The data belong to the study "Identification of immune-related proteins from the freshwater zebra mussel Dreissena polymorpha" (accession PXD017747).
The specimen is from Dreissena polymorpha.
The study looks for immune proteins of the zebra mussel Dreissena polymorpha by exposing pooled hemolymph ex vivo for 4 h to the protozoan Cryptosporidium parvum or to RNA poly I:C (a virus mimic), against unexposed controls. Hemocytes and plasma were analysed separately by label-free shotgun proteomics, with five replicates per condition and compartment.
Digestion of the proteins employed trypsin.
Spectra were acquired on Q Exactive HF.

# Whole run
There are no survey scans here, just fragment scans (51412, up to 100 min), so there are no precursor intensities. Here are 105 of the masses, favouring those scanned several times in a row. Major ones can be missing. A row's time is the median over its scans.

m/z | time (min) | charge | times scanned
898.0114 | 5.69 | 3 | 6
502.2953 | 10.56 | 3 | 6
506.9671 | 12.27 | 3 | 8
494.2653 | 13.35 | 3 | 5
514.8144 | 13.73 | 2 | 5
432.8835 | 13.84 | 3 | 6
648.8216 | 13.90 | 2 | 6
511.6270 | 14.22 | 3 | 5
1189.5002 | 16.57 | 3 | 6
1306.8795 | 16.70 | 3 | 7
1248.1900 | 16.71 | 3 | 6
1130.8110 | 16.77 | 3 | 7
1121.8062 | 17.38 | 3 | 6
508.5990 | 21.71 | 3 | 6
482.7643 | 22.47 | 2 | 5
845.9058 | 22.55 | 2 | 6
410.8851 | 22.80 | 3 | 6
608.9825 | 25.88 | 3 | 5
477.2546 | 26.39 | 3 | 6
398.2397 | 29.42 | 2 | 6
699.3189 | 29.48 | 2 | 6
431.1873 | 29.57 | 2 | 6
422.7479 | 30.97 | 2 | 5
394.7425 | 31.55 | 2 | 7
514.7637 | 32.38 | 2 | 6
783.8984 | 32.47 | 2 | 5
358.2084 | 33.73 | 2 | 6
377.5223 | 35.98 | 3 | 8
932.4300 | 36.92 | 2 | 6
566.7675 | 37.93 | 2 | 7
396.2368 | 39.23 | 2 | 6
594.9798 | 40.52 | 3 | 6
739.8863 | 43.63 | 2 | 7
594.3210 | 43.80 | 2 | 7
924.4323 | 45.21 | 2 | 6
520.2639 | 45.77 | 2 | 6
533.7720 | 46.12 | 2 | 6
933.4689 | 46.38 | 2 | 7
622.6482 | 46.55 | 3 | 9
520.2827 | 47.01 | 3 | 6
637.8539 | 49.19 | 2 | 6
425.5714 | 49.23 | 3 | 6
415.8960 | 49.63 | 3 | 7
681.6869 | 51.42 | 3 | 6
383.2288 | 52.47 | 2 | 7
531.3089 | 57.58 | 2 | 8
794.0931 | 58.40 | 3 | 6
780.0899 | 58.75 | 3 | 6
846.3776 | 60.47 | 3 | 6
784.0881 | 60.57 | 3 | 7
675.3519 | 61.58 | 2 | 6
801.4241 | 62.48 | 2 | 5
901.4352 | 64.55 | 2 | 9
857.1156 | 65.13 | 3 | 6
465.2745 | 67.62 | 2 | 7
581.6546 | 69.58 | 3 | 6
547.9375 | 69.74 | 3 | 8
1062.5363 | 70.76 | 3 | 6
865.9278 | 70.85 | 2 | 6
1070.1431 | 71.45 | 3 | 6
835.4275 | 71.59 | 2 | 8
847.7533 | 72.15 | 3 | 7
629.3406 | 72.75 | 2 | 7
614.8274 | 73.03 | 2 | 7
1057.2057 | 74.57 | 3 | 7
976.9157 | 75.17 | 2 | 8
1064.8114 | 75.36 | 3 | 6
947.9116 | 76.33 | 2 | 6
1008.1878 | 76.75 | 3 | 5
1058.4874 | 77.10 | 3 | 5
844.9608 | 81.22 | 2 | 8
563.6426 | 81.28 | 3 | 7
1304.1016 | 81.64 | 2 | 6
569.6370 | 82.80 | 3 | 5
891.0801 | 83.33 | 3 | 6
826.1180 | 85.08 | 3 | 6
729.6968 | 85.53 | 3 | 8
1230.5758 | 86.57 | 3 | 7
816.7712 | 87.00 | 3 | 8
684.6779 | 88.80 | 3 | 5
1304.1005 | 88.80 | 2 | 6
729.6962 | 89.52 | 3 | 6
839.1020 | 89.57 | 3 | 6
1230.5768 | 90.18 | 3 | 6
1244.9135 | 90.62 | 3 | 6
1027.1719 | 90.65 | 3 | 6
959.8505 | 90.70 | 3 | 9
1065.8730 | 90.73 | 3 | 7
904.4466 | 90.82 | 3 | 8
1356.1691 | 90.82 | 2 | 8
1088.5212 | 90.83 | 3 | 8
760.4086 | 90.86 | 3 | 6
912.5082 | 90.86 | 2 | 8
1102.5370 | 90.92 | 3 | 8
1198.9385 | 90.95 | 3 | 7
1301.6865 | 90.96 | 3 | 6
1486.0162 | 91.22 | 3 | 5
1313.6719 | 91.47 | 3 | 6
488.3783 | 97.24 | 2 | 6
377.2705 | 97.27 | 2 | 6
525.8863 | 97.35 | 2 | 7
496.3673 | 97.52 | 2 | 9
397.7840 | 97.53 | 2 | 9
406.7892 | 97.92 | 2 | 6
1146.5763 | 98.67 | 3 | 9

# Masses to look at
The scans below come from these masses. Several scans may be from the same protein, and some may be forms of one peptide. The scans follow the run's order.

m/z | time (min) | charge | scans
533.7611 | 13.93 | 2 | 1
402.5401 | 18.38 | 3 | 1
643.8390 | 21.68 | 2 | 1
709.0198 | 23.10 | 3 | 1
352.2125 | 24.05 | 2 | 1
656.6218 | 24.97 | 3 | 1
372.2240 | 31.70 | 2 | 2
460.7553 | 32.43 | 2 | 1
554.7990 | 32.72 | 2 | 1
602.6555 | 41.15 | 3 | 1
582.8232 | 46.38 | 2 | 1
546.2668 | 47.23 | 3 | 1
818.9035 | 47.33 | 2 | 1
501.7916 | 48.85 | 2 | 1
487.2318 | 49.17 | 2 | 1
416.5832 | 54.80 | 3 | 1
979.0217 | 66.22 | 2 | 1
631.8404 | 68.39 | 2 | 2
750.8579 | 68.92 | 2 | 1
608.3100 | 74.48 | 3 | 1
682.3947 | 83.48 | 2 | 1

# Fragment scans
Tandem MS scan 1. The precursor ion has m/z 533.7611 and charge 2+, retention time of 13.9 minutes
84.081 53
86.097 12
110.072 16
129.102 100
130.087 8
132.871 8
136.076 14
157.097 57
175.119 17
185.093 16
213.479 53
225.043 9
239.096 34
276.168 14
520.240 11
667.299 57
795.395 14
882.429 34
Assigned peaks:
immonium K-NH3: 84.08
a2: 157.10
y1: 175.12
b2: 185.09
y2: 276.17
y4: 520.24
y5: 667.30
y6: 795.40
y7: 882.43
Peptide candidates: {"SPSKFDETR": "very strong, 99%"}
Protein: Myosin ID (DPMN_061933, A0A9D4HHM2)

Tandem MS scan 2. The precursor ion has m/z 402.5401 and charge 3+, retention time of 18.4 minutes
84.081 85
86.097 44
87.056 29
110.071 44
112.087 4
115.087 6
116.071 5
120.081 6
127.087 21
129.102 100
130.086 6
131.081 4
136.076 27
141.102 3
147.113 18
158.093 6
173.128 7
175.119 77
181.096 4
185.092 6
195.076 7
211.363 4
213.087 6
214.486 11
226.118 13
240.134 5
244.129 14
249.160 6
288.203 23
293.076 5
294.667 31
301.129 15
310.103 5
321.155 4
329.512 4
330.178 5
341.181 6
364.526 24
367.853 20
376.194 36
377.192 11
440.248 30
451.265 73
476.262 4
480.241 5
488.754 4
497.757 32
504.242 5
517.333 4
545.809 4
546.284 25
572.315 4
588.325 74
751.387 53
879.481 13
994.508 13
Assigned peaks:
immonium K-NH3: 84.08
immonium L/I: 86.10
a1: 87.06
immonium H: 110.07
immonium R-NH3: 112.09
immonium Y: 136.08
y1-NH3: 158.09
y1: 175.12
internal PD-CO: 185.09
b2-NH3: 195.08
internal PD: 213.09
internal DK: 244.13
y2: 288.20
y4²⁺: 294.67
internal YH: 301.13
b3-NH3: 310.10
internal PDK: 341.18
y8³⁺: 364.53
y5²⁺: 376.19
y6²⁺: 440.25
y3: 451.27
y7-H2O²⁺: 488.75
y7²⁺: 497.76
internal PDKY: 504.24
y8²⁺: 546.28
y4: 588.33
y5: 751.39
y6: 879.48
y7: 994.51
Peptide candidates: {"NPDKYHYIR": "very strong, 99%"}
Protein: Myosin ID (DPMN_061933, A0A9D4HHM2)

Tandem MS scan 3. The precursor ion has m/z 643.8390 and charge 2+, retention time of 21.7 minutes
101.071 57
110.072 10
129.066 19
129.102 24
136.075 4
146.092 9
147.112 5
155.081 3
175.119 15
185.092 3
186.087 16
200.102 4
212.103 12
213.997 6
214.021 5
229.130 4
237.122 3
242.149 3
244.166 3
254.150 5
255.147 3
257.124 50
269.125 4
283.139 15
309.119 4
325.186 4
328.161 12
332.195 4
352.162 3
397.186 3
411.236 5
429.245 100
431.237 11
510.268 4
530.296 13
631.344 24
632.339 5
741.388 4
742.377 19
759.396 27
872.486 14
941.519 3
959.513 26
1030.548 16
Assigned peaks:
a2: 101.07
b2: 129.07
y1-H2O: 129.10
y1: 147.11
internal PG: 155.08
internal GQ: 186.09
internal QA: 200.10
internal PGG: 212.10
a3: 229.13
internal IQ: 242.15
b3: 257.12
internal PGGA: 283.14
b4: 328.16
y4: 332.20
b5-H2O: 397.19
y5: 429.25
b6-H2O: 510.27
y6: 530.30
y7: 631.34
y8-H2O: 741.39
y8-NH3: 742.38
y8: 759.40
y9: 872.49
y10-H2O: 941.52
y10: 959.51
y11: 1030.55
Peptide candidates: {"AGQASIQTTPGGAK": "very strong, 99%"}
Protein: Fibronectin type-III domain-containing protein (DPMN_005633, A0A9D4MSK6)

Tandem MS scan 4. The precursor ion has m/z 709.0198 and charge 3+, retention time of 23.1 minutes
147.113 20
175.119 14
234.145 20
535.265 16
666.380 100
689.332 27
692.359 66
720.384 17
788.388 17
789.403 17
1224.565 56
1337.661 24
Assigned peaks:
y1: 147.11
y2: 234.15
y5: 535.27
b6: 689.33
y7: 720.38
b7: 788.39
y8-H2O: 789.40
y13: 1224.57
y14: 1337.66
Peptide candidates: {"AKDTC(+57.02)IVISGESGSGKTEASK": "strong, 90%"}
Protein: Myosin ID (DPMN_061933, A0A9D4HHM2)

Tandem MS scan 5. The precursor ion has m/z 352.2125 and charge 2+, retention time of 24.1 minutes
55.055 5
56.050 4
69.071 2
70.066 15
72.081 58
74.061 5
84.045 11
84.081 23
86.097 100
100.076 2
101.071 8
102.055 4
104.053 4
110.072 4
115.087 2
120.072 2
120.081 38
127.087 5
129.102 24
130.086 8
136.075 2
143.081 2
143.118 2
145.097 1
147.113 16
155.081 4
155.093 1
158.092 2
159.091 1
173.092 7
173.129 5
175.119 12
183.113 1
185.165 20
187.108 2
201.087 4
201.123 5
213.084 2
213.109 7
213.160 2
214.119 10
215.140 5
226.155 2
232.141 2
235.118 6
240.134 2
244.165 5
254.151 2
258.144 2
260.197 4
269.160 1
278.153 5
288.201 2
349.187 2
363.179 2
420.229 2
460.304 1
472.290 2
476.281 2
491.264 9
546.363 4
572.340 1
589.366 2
Assigned peaks:
immonium V: 72.08
immonium K-NH3: 84.08
immonium L/I: 86.10
immonium M: 104.05
internal AA-CO: 115.09
y1-H2O: 129.10
y1-NH3: 130.09
internal AA: 143.08
y1: 147.11
a2: 185.17
b2: 213.16
internal AAA: 214.12
y2: 278.15
y3: 349.19
y4: 420.23
y5: 491.26
Peptide candidates: {"VIAAAMK": "strong, 95%"}
Protein: Uncharacterized protein (DPMN_185310, A0A9D4DK61)

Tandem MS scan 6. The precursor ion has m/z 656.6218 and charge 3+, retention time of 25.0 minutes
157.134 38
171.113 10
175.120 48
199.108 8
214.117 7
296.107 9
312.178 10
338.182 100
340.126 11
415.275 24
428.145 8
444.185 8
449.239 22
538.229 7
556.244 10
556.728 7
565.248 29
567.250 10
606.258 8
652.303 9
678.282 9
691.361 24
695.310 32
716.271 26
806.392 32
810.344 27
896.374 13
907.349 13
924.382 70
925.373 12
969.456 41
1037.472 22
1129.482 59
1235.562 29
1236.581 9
Assigned peaks:
internal PT-CO: 171.11
y1: 175.12
internal PT: 199.11
y2: 338.18
b4-H2O: 340.13
b5-NH3: 428.15
b6-NH3: 556.24
y4: 567.25
y5-NH3: 678.28
y5: 695.31
b7-NH3: 716.27
y6: 810.34
y7-NH3: 907.35
y7: 924.38
y8: 1037.47
y10: 1235.56
Peptide candidates: {"QGGDSKC(+57.02)PTINDQNDYR": "very strong, 99%"}
Protein: Myosin ID (DPMN_061933, A0A9D4HHM2)

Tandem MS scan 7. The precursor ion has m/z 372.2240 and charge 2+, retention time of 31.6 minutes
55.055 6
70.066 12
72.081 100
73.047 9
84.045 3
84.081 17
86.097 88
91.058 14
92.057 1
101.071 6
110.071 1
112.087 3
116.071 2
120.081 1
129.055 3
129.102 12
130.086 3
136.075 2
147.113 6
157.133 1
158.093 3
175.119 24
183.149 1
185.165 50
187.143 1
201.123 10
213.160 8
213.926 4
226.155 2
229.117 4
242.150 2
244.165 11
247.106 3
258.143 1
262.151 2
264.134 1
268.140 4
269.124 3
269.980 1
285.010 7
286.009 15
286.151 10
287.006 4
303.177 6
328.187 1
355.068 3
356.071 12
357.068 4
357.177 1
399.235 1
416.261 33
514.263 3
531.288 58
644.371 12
Assigned peaks:
immonium V: 72.08
immonium L/I: 86.10
immonium R-NH3: 112.09
y1-NH3: 158.09
y1: 175.12
a2: 185.17
internal DL-CO: 201.12
b2: 213.16
internal DL: 229.12
internal LGA: 242.15
y3-NH3: 286.15
y3: 303.18
b3: 328.19
internal DLGA: 357.18
y4-NH3: 399.24
y4: 416.26
y5-NH3: 514.26
y5: 531.29
Peptide candidates: {"IVDLGAR": "very weak, 25%", "LVDLGAR": "very weak, 25%"}
I/L variants: identical fragment masses.
Protein: Leucine-rich repeat-containing protein 9 (DPMN_096921, A0A9D4LAA3), if the peptide is right

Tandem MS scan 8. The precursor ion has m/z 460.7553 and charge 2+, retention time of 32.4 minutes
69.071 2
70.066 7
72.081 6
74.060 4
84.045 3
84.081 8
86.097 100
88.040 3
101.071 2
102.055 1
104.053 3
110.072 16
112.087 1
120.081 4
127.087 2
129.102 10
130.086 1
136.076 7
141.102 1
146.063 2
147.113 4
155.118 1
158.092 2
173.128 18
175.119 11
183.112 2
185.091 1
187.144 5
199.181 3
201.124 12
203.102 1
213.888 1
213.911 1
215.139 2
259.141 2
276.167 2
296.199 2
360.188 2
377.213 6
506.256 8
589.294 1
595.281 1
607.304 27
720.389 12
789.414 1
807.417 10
Assigned peaks:
immonium T: 74.06
immonium E-H2O: 84.05
immonium L/I: 86.10
immonium E: 102.06
immonium R-NH3: 112.09
y1-NH3: 158.09
a2: 173.13
y1: 175.12
b2-H2O: 183.11
internal TT-H2O: 185.09
internal IT-CO: 187.14
b2: 201.12
internal TT: 203.10
internal IT: 215.14
y2-NH3: 259.14
y2: 276.17
b3-H2O: 296.20
y3-NH3: 360.19
y3: 377.21
y4: 506.26
y5-H2O: 589.29
y5: 607.30
y6: 720.39
y7-H2O: 789.41
y7: 807.42
Peptide candidates: {"LSITETTR": "very strong, 99%"}
Protein: Myosin ID (DPMN_061933, A0A9D4HHM2)

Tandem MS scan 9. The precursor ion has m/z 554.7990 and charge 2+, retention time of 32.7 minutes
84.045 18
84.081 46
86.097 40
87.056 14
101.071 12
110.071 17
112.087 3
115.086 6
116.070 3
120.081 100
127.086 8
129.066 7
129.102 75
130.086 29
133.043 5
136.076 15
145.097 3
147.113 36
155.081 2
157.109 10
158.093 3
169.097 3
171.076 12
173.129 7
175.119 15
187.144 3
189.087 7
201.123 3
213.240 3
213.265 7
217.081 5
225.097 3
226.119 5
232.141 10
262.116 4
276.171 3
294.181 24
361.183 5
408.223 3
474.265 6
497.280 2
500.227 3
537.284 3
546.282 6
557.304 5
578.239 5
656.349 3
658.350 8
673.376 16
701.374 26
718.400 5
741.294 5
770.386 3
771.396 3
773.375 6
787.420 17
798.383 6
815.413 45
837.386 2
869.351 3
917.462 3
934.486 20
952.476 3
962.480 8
Assigned peaks:
immonium K-NH3: 84.08
immonium N: 87.06
immonium R-NH3: 112.09
immonium F: 120.08
y1-H2O: 129.10
y1-NH3: 130.09
y1: 147.11
y2-H2O: 276.17
y2: 294.18
y3: 408.22
b5: 497.28
b6-NH3: 537.28
parent-NH3²⁺: 546.28
a7: 673.38
b7: 701.37
a8: 787.42
b8-NH3: 798.38
b8: 815.41
y9-H2O: 934.49
y9: 952.48
b9: 962.48
Peptide candidates: {"RPATAGFNFK": "very strong, 99%"}
Protein: Myosin ID (DPMN_061933, A0A9D4HHM2)

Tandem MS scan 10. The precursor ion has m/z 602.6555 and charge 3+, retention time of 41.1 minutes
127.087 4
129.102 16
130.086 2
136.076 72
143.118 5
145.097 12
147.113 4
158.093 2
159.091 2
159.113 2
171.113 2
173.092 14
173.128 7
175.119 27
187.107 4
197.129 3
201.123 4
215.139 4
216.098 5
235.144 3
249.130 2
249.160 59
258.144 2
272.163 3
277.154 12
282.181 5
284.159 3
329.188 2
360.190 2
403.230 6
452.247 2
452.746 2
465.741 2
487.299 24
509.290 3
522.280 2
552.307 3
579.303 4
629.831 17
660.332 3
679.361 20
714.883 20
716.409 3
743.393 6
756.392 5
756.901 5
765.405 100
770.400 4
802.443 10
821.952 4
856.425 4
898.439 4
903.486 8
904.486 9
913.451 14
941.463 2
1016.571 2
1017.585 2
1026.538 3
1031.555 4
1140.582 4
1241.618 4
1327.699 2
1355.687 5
Assigned peaks:
immonium Y: 136.08
internal AV-CO: 143.12
internal TA-CO: 145.10
y1-NH3: 158.09
internal AV: 171.11
internal TA: 173.09
internal VT-CO: 173.13
y1: 175.12
internal IT-H2O: 197.13
internal VT: 201.12
internal IT: 215.14
internal TN: 216.10
a2: 249.16
internal TAV: 272.16
b2: 277.15
b3-H2O: 360.19
y3: 403.23
y8²⁺: 465.74
y9²⁺: 522.28
y10²⁺: 579.30
y11²⁺: 629.83
y5: 660.33
y12²⁺: 679.36
y13²⁺: 714.88
b14-NH3²⁺: 743.39
y14-H2O²⁺: 756.39
y14-H2O²⁺ isotope: 756.90
y14²⁺: 765.41
y15²⁺: 821.95
y7-NH3: 856.43
y8-NH3: 913.45
y9-NH3: 1026.54
y10-NH3: 1140.58
y11-NH3: 1241.62
Peptide candidates: {"YITAVTNIGGRQEVER": "very strong, 99%"}
Protein: Myosin ID (DPMN_061933, A0A9D4HHM2)

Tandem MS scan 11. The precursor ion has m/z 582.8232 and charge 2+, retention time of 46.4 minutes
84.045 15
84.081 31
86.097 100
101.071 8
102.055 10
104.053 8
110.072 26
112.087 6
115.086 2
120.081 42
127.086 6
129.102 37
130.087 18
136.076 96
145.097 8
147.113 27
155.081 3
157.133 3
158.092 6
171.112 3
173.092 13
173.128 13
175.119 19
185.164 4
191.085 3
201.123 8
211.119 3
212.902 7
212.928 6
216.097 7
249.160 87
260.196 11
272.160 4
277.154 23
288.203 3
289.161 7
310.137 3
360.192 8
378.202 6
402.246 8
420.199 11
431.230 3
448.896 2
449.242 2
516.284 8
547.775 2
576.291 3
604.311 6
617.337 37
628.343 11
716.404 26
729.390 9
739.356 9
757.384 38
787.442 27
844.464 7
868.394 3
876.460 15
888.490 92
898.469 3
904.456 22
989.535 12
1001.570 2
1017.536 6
Assigned peaks:
immonium L/I: 86.10
immonium R-NH3: 112.09
immonium Y: 136.08
internal TA-CO: 145.10
internal TA-H2O: 155.08
y1-NH3: 158.09
internal AV: 171.11
internal TA: 173.09
internal VT-CO: 173.13
y1: 175.12
internal VT: 201.12
internal TN: 216.10
a2: 249.16
internal TAV: 272.16
b2: 277.15
y3: 289.16
b3-H2O: 360.19
b3: 378.20
y4: 402.25
b4-H2O: 431.23
b4: 449.24
y5: 516.28
y6: 617.34
y7: 716.40
y8: 787.44
y9: 888.49
y10: 1001.57
Peptide candidates: {"YITAVTNIGGR": "very strong, 99%"}
Protein: Myosin ID (DPMN_061933, A0A9D4HHM2)

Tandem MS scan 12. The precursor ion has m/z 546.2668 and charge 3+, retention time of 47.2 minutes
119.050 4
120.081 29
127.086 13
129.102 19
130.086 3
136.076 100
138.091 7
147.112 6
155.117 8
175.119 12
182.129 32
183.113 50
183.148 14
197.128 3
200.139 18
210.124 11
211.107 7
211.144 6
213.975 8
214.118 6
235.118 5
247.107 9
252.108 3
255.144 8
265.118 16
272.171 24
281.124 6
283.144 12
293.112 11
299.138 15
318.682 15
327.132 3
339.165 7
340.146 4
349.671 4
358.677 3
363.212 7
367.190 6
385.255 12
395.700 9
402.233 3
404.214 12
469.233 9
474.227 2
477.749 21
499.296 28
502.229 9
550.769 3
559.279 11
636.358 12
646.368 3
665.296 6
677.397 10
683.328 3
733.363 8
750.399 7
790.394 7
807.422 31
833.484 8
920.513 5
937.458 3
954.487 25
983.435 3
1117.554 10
Assigned peaks:
immonium F: 120.08
immonium Y: 136.08
y1: 175.12
internal LP-CO: 183.15
a2: 200.14
b2-H2O: 210.12
b2-NH3: 211.11
internal LP: 211.14
internal NH: 252.11
y2-NH3: 255.14
internal EY-CO: 265.12
y2: 272.17
internal EY: 293.11
internal YY-CO: 299.14
y5²⁺: 318.68
internal YY: 327.13
b3-H2O: 339.17
b3-NH3: 340.15
y6-NH3²⁺: 367.19
y3: 385.26
y7-NH3²⁺: 395.70
y7²⁺: 404.21
y8-NH3²⁺: 469.23
y8²⁺: 477.75
y4: 499.30
b4-H2O: 502.23
y9-NH3²⁺: 550.77
y9²⁺: 559.28
y5: 636.36
b5-H2O: 665.30
y6: 750.40
y7-NH3: 790.39
y7: 807.42
y8-NH3: 937.46
y8: 954.49
y9: 1117.55
Peptide candidates: {"QVEYYFGNHNLPR": "very strong, 99%"}
Protein: Uncharacterized protein (DPMN_185310, A0A9D4DK61)

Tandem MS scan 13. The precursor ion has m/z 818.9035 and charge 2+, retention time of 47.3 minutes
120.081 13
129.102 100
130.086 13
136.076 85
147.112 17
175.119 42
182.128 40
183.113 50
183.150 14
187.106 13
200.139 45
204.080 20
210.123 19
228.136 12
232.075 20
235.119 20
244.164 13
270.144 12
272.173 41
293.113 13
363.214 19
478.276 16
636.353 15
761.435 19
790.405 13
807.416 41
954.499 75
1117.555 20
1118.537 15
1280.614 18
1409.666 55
Same neutral mass as scan 12, in a different charge state and at about the same time. Shared peaks include that scan's y1, y2, y5, y7, y8 and y9.
Assigned peaks:
immonium F: 120.08
immonium Y: 136.08
y1: 175.12
a2: 200.14
b2-H2O: 210.12
b2: 228.14
y2: 272.17
internal EY: 293.11
y5: 636.35
y7-NH3: 790.41
y7: 807.42
y8: 954.50
y9: 1117.56
y10: 1280.61
y11: 1409.67
Peptide candidates: {"QVEYYFGNHNLPR": "strong, 90%"}
Protein: Uncharacterized protein (DPMN_185310, A0A9D4DK61)

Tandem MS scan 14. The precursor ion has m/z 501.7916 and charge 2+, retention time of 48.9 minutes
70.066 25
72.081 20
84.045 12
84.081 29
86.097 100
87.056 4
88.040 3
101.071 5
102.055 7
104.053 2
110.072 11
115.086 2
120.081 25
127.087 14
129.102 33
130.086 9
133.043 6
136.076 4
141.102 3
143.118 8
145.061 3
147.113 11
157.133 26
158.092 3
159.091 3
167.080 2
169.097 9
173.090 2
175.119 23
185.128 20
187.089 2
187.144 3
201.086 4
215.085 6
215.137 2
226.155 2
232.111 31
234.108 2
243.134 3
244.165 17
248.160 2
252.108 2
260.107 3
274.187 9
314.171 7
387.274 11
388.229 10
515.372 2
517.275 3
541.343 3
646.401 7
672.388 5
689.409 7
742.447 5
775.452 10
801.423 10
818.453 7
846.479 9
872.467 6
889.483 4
Assigned peaks:
immonium V: 72.08
immonium E-H2O: 84.05
immonium L/I: 86.10
immonium E: 102.06
immonium M: 104.05
a2: 157.13
y1-NH3: 158.09
internal AE-CO: 173.09
y1: 175.12
b2: 185.13
internal AE: 201.09
y2: 274.19
b3: 314.17
y3: 387.27
y4-NH3: 541.34
y5-NH3: 672.39
y5: 689.41
y6-NH3: 801.42
y6: 818.45
y7-NH3: 872.47
y7: 889.48
Peptide candidates: {"LAEMK(+43.01)LVR": "strong, 90%"}
Protein: Myosin ID (DPMN_061933, A0A9D4HHM2)

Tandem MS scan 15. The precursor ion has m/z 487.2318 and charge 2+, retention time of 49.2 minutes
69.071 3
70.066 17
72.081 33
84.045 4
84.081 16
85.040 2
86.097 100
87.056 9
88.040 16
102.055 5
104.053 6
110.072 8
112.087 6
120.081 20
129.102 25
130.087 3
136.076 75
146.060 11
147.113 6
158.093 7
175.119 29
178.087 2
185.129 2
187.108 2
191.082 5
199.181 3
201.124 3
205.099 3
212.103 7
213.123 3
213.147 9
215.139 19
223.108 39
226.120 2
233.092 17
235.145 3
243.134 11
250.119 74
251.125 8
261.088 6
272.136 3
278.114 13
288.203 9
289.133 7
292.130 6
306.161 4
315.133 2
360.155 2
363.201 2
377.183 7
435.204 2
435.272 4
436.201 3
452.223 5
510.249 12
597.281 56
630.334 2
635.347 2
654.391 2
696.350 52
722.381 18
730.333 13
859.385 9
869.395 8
Assigned peaks:
immonium V: 72.08
a1: 87.06
immonium M: 104.05
immonium R-NH3: 112.09
immonium F: 120.08
immonium Y: 136.08
y1-NH3: 158.09
y1: 175.12
internal VS: 187.11
internal GF: 205.10
a2: 250.12
b2-NH3: 261.09
b2: 278.11
y2-NH3: 289.13
internal SGF: 292.13
y2: 306.16
b3-NH3: 360.16
b3: 377.18
y3-NH3: 436.20
y4: 510.25
y5: 597.28
y6: 696.35
Peptide candidates: {"NYVSGFMR": "very strong, 99%"}
Protein: CAAX prenyl protease 2/Lysostaphin resistance protein A-like domain-containing protein (DPMN_180265, A0A9D4EI83)

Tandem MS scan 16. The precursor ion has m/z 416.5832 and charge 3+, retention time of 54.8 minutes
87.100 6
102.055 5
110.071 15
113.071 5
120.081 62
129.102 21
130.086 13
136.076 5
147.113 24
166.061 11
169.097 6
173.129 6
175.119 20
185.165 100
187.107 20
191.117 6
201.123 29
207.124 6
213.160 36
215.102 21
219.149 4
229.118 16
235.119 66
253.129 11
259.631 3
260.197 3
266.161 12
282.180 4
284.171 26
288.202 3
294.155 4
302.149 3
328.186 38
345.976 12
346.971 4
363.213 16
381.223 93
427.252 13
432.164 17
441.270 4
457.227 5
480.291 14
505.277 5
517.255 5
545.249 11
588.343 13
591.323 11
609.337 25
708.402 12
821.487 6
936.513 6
Assigned peaks:
immonium E: 102.06
immonium H: 110.07
y1-H2O: 129.10
y1-NH3: 130.09
y1: 147.11
a2: 185.17
internal VD-CO: 187.11
y3²⁺: 191.12
internal DL-CO: 201.12
internal PH-CO: 207.12
b2: 213.16
internal VD: 215.10
internal DL: 229.12
internal PH: 235.12
y2-H2O: 266.16
y2: 284.17
internal IVD: 328.19
y3-H2O: 363.21
y3: 381.22
b4: 427.25
internal IVDL: 441.27
internal DLVE: 457.23
y4: 480.29
y5-H2O: 591.32
y5: 609.34
y6: 708.40
y7: 821.49
y8: 936.51
Peptide candidates: {"VIVDLVEVPHK": "very strong, 99%"}
Protein: Myosin ID (DPMN_061933, A0A9D4HHM2)

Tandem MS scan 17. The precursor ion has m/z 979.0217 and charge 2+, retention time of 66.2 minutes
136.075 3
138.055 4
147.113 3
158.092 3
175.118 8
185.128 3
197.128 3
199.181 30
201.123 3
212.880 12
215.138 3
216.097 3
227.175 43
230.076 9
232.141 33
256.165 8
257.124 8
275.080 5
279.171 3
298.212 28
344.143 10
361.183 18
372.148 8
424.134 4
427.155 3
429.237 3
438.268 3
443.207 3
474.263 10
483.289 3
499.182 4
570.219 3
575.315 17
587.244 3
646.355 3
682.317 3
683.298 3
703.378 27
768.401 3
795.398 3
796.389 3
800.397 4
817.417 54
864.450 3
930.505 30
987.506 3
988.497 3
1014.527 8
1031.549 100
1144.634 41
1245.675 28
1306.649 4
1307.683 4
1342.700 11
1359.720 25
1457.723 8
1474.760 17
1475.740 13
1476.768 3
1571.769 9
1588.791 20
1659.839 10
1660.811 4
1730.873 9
Assigned peaks:
y1-NH3: 158.09
y1: 175.12
internal LA: 185.13
internal TI-H2O: 197.13
a2: 199.18
internal TI: 215.14
internal NT: 216.10
b2: 227.18
internal ND: 230.08
y2: 232.14
internal LAA: 256.17
internal AAN: 257.12
b3: 298.21
y3: 361.18
internal AAND: 372.15
y4: 474.26
b5: 483.29
y5: 575.32
y6: 646.36
y7: 703.38
b8-H2O: 795.40
b8-NH3: 796.39
y8-NH3: 800.40
y8: 817.42
y9: 930.51
y10-NH3: 1014.53
y10: 1031.55
y11: 1144.63
y12: 1245.68
y13-NH3: 1342.70
y13: 1359.72
y14-NH3: 1457.72
y14: 1474.76
y15-NH3: 1571.77
y15: 1588.79
y16: 1659.84
y17: 1730.87
Peptide candidates: {"LLAANDNTITLNGATLEGR": "very strong, 99%"}
Protein: Uncharacterized protein (DPMN_185310, A0A9D4DK61)

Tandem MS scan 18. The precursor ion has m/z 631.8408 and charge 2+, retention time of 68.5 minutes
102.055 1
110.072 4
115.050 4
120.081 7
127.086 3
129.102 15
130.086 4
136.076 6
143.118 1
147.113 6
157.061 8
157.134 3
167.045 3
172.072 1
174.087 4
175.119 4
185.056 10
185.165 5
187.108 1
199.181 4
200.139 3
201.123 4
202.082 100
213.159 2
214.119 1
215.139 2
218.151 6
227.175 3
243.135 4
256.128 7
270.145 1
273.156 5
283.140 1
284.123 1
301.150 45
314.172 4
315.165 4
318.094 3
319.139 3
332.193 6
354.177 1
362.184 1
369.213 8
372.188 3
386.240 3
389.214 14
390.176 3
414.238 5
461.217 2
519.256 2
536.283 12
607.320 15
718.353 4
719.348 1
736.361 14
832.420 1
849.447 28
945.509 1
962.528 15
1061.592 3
Assigned peaks:
immonium E: 102.06
immonium F: 120.08
y1-H2O: 129.10
y1-NH3: 130.09
y1: 147.11
internal GN: 172.07
a2: 174.09
b2-NH3: 185.06
internal VI-CO: 185.17
internal IL-CO: 199.18
y2-H2O: 200.14
y2-NH3: 201.12
b2: 202.08
internal VI: 213.16
internal NV: 214.12
internal LE-CO: 215.14
y2: 218.15
internal IL: 227.18
internal LE: 243.14
a3: 273.16
b3-H2O: 283.14
b3-NH3: 284.12
b3: 301.15
internal LEA: 314.17
y3-NH3: 315.17
internal FGN: 319.14
y3: 332.19
y4-NH3: 372.19
a4: 386.24
y4: 389.21
internal AFGN: 390.18
b4: 414.24
y5-NH3: 519.26
y5: 536.28
y6: 607.32
y7-H2O: 718.35
y7: 736.36
y8-NH3: 832.42
y8: 849.45
y9-NH3: 945.51
y9: 962.53
y10: 1061.59
Peptide candidates: {"SNVILEAFGNAK": "very strong, 99%"}
Protein: Myosin ID (DPMN_061933, A0A9D4HHM2)

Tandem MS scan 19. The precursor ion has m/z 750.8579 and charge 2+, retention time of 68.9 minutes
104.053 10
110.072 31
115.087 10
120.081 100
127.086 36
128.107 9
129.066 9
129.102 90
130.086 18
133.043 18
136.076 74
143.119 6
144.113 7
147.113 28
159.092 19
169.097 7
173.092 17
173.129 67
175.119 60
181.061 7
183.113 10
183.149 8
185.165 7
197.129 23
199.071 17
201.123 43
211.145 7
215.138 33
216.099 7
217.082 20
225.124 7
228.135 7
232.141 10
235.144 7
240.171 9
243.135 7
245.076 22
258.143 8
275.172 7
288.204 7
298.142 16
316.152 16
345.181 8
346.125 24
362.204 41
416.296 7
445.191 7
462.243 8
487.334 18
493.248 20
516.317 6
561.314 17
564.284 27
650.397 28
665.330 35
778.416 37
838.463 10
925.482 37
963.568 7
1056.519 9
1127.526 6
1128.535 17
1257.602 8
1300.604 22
Assigned peaks:
immonium M: 104.05
immonium F: 120.08
y1-H2O: 129.10
y1-NH3: 130.09
y1: 147.11
internal TA: 173.09
a2: 173.13
b2-H2O: 183.11
internal LT-H2O: 197.13
internal TD-H2O: 199.07
b2: 201.12
internal LT: 215.14
internal SQ: 216.10
internal TD: 217.08
internal DE: 245.08
y2-NH3: 258.14
y2: 275.17
b3-H2O: 298.14
b3: 316.15
y3-NH3: 345.18
internal TDE: 346.13
y3: 362.20
b4: 445.19
y4: 493.25
y5: 564.28
y6: 665.33
y7: 778.42
y8: 925.48
y9: 1056.52
y11: 1300.60
Peptide candidates: {"VTDEMFLTAMSQK": "very strong, 99%"}
Protein: Myosin ID (DPMN_061933, A0A9D4HHM2)

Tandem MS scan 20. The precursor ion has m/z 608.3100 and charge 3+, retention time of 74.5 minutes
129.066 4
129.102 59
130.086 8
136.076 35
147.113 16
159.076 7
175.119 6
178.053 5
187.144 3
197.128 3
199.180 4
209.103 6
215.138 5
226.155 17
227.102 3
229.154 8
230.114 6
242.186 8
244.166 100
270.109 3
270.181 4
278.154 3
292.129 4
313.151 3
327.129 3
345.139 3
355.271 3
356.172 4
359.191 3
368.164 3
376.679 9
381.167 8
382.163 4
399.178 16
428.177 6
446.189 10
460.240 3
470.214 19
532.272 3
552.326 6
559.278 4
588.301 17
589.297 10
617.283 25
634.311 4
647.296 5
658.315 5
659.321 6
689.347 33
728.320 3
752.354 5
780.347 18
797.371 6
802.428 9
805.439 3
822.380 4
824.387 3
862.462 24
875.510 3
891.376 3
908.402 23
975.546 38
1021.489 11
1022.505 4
Assigned peaks:
internal GA: 129.07
y1-H2O: 129.10
y1-NH3: 130.09
immonium Y: 136.08
y1: 147.11
internal TG: 159.08
internal IT-CO: 187.14
internal IT-H2O: 197.13
internal HA: 209.10
internal IT: 215.14
y2-H2O: 226.16
internal TGA: 230.11
y2: 244.17
internal YQ: 292.13
internal GATD: 345.14
internal FHA: 356.17
y3: 359.19
b3-H2O: 381.17
b6-NH3²⁺: 382.16
b3: 399.18
b7-NH3²⁺: 446.19
y4: 460.24
b4: 470.21
b9-NH3²⁺: 559.28
y6: 588.30
b5: 617.28
y7: 689.35
a6: 752.35
b6: 780.35
y8: 802.43
b7-NH3: 891.38
b7: 908.40
b8: 1021.49
Peptide candidates: {"NFHAFYQLITGATDPK": "very strong, 99%"}
Protein: Myosin ID (DPMN_061933, A0A9D4HHM2)

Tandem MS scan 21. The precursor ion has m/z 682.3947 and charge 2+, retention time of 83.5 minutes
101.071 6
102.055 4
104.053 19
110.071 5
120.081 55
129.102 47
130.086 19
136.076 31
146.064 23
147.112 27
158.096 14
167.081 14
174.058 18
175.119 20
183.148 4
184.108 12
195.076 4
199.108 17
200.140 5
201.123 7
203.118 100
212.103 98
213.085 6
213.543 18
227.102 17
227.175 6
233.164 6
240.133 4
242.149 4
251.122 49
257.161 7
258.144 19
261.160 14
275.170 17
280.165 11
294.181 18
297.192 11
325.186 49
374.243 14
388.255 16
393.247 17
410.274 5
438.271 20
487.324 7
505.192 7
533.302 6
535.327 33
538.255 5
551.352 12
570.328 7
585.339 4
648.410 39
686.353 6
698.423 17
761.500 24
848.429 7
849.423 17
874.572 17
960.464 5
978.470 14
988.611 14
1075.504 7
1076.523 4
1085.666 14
Assigned peaks:
immonium Q: 101.07
immonium M: 104.05
immonium F: 120.08
y1-H2O: 129.10
y1-NH3: 130.09
y1: 147.11
a2: 251.12
y2-H2O: 257.16
y2-NH3: 258.14
y2: 275.17
internal PNI: 325.19
internal ILF: 374.24
y3: 388.26
internal PNII: 438.27
internal IILF: 487.32
y4: 535.33
internal PNIIL: 551.35
y5: 648.41
internal PNIILF: 698.42
y6: 761.50
y7: 874.57
y8: 988.61
y9: 1085.67
Peptide candidates: {"FMPNIILFIQK": "very strong, 99%"}
Protein: Myosin ID (DPMN_061933, A0A9D4HHM2)

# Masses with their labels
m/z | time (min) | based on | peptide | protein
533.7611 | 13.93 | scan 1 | SPSKFDETR | Myosin ID (A0A9D4HHM2)
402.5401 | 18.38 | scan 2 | NPDKYHYIR | Myosin ID (A0A9D4HHM2)
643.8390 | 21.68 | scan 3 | AGQASIQTTPGGAK | Fibronectin type-III domain-containing protein (A0A9D4MSK6)
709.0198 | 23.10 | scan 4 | AKDTC(+57.02)IVISGESGSGKTEASK | Myosin ID (A0A9D4HHM2)
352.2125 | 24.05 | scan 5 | VIAAAMK | Uncharacterized protein (A0A9D4DK61)
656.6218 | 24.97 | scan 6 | QGGDSKC(+57.02)PTINDQNDYR | Myosin ID (A0A9D4HHM2)
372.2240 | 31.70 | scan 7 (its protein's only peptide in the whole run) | IVDLGAR (only a guess) | Leucine-rich repeat-containing protein 9 (A0A9D4LAA3), if the peptide is right (rests on one peptide)
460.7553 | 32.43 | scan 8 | LSITETTR | Myosin ID (A0A9D4HHM2)
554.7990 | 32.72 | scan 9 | RPATAGFNFK | Myosin ID (A0A9D4HHM2)
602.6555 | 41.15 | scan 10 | YITAVTNIGGRQEVER | Myosin ID (A0A9D4HHM2)
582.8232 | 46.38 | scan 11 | YITAVTNIGGR | Myosin ID (A0A9D4HHM2)
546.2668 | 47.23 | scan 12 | QVEYYFGNHNLPR | Uncharacterized protein (A0A9D4DK61)
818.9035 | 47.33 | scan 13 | QVEYYFGNHNLPR | Uncharacterized protein (A0A9D4DK61)
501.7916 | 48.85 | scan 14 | LAEMK(+43.01)LVR | Myosin ID (A0A9D4HHM2)
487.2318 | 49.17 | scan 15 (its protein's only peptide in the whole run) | NYVSGFMR | CAAX prenyl protease 2/Lysostaphin resistance protein A-like domain-containing protein (A0A9D4EI83) (rests on one peptide)
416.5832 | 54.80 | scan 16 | VIVDLVEVPHK | Myosin ID (A0A9D4HHM2)
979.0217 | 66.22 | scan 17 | LLAANDNTITLNGATLEGR | Uncharacterized protein (A0A9D4DK61)
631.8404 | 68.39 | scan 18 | SNVILEAFGNAK | Myosin ID (A0A9D4HHM2)
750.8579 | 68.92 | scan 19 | VTDEMFLTAMSQK | Myosin ID (A0A9D4HHM2)
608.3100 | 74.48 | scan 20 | NFHAFYQLITGATDPK | Myosin ID (A0A9D4HHM2)
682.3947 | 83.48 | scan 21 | FMPNIILFIQK | Myosin ID (A0A9D4HHM2)

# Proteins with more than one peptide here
- Scans 1, 2, 4, 6, 8, 9, 10, 11, 14, 16, 18, 19, 20 and 21: 14 peptides of Myosin ID (DPMN_061933, A0A9D4HHM2). These scans cover residues 95-115, 120-135, 143-154, 202-251, 446-456, 472-484, 558-575, 603-611 and 702-712 of its 1010 residues.
- Scans 5, 12, 13 and 17: 3 peptides of Uncharacterized protein (DPMN_185310, A0A9D4DK61). These scans cover residues 230-242, 277-283 and 496-514 of its 604 residues.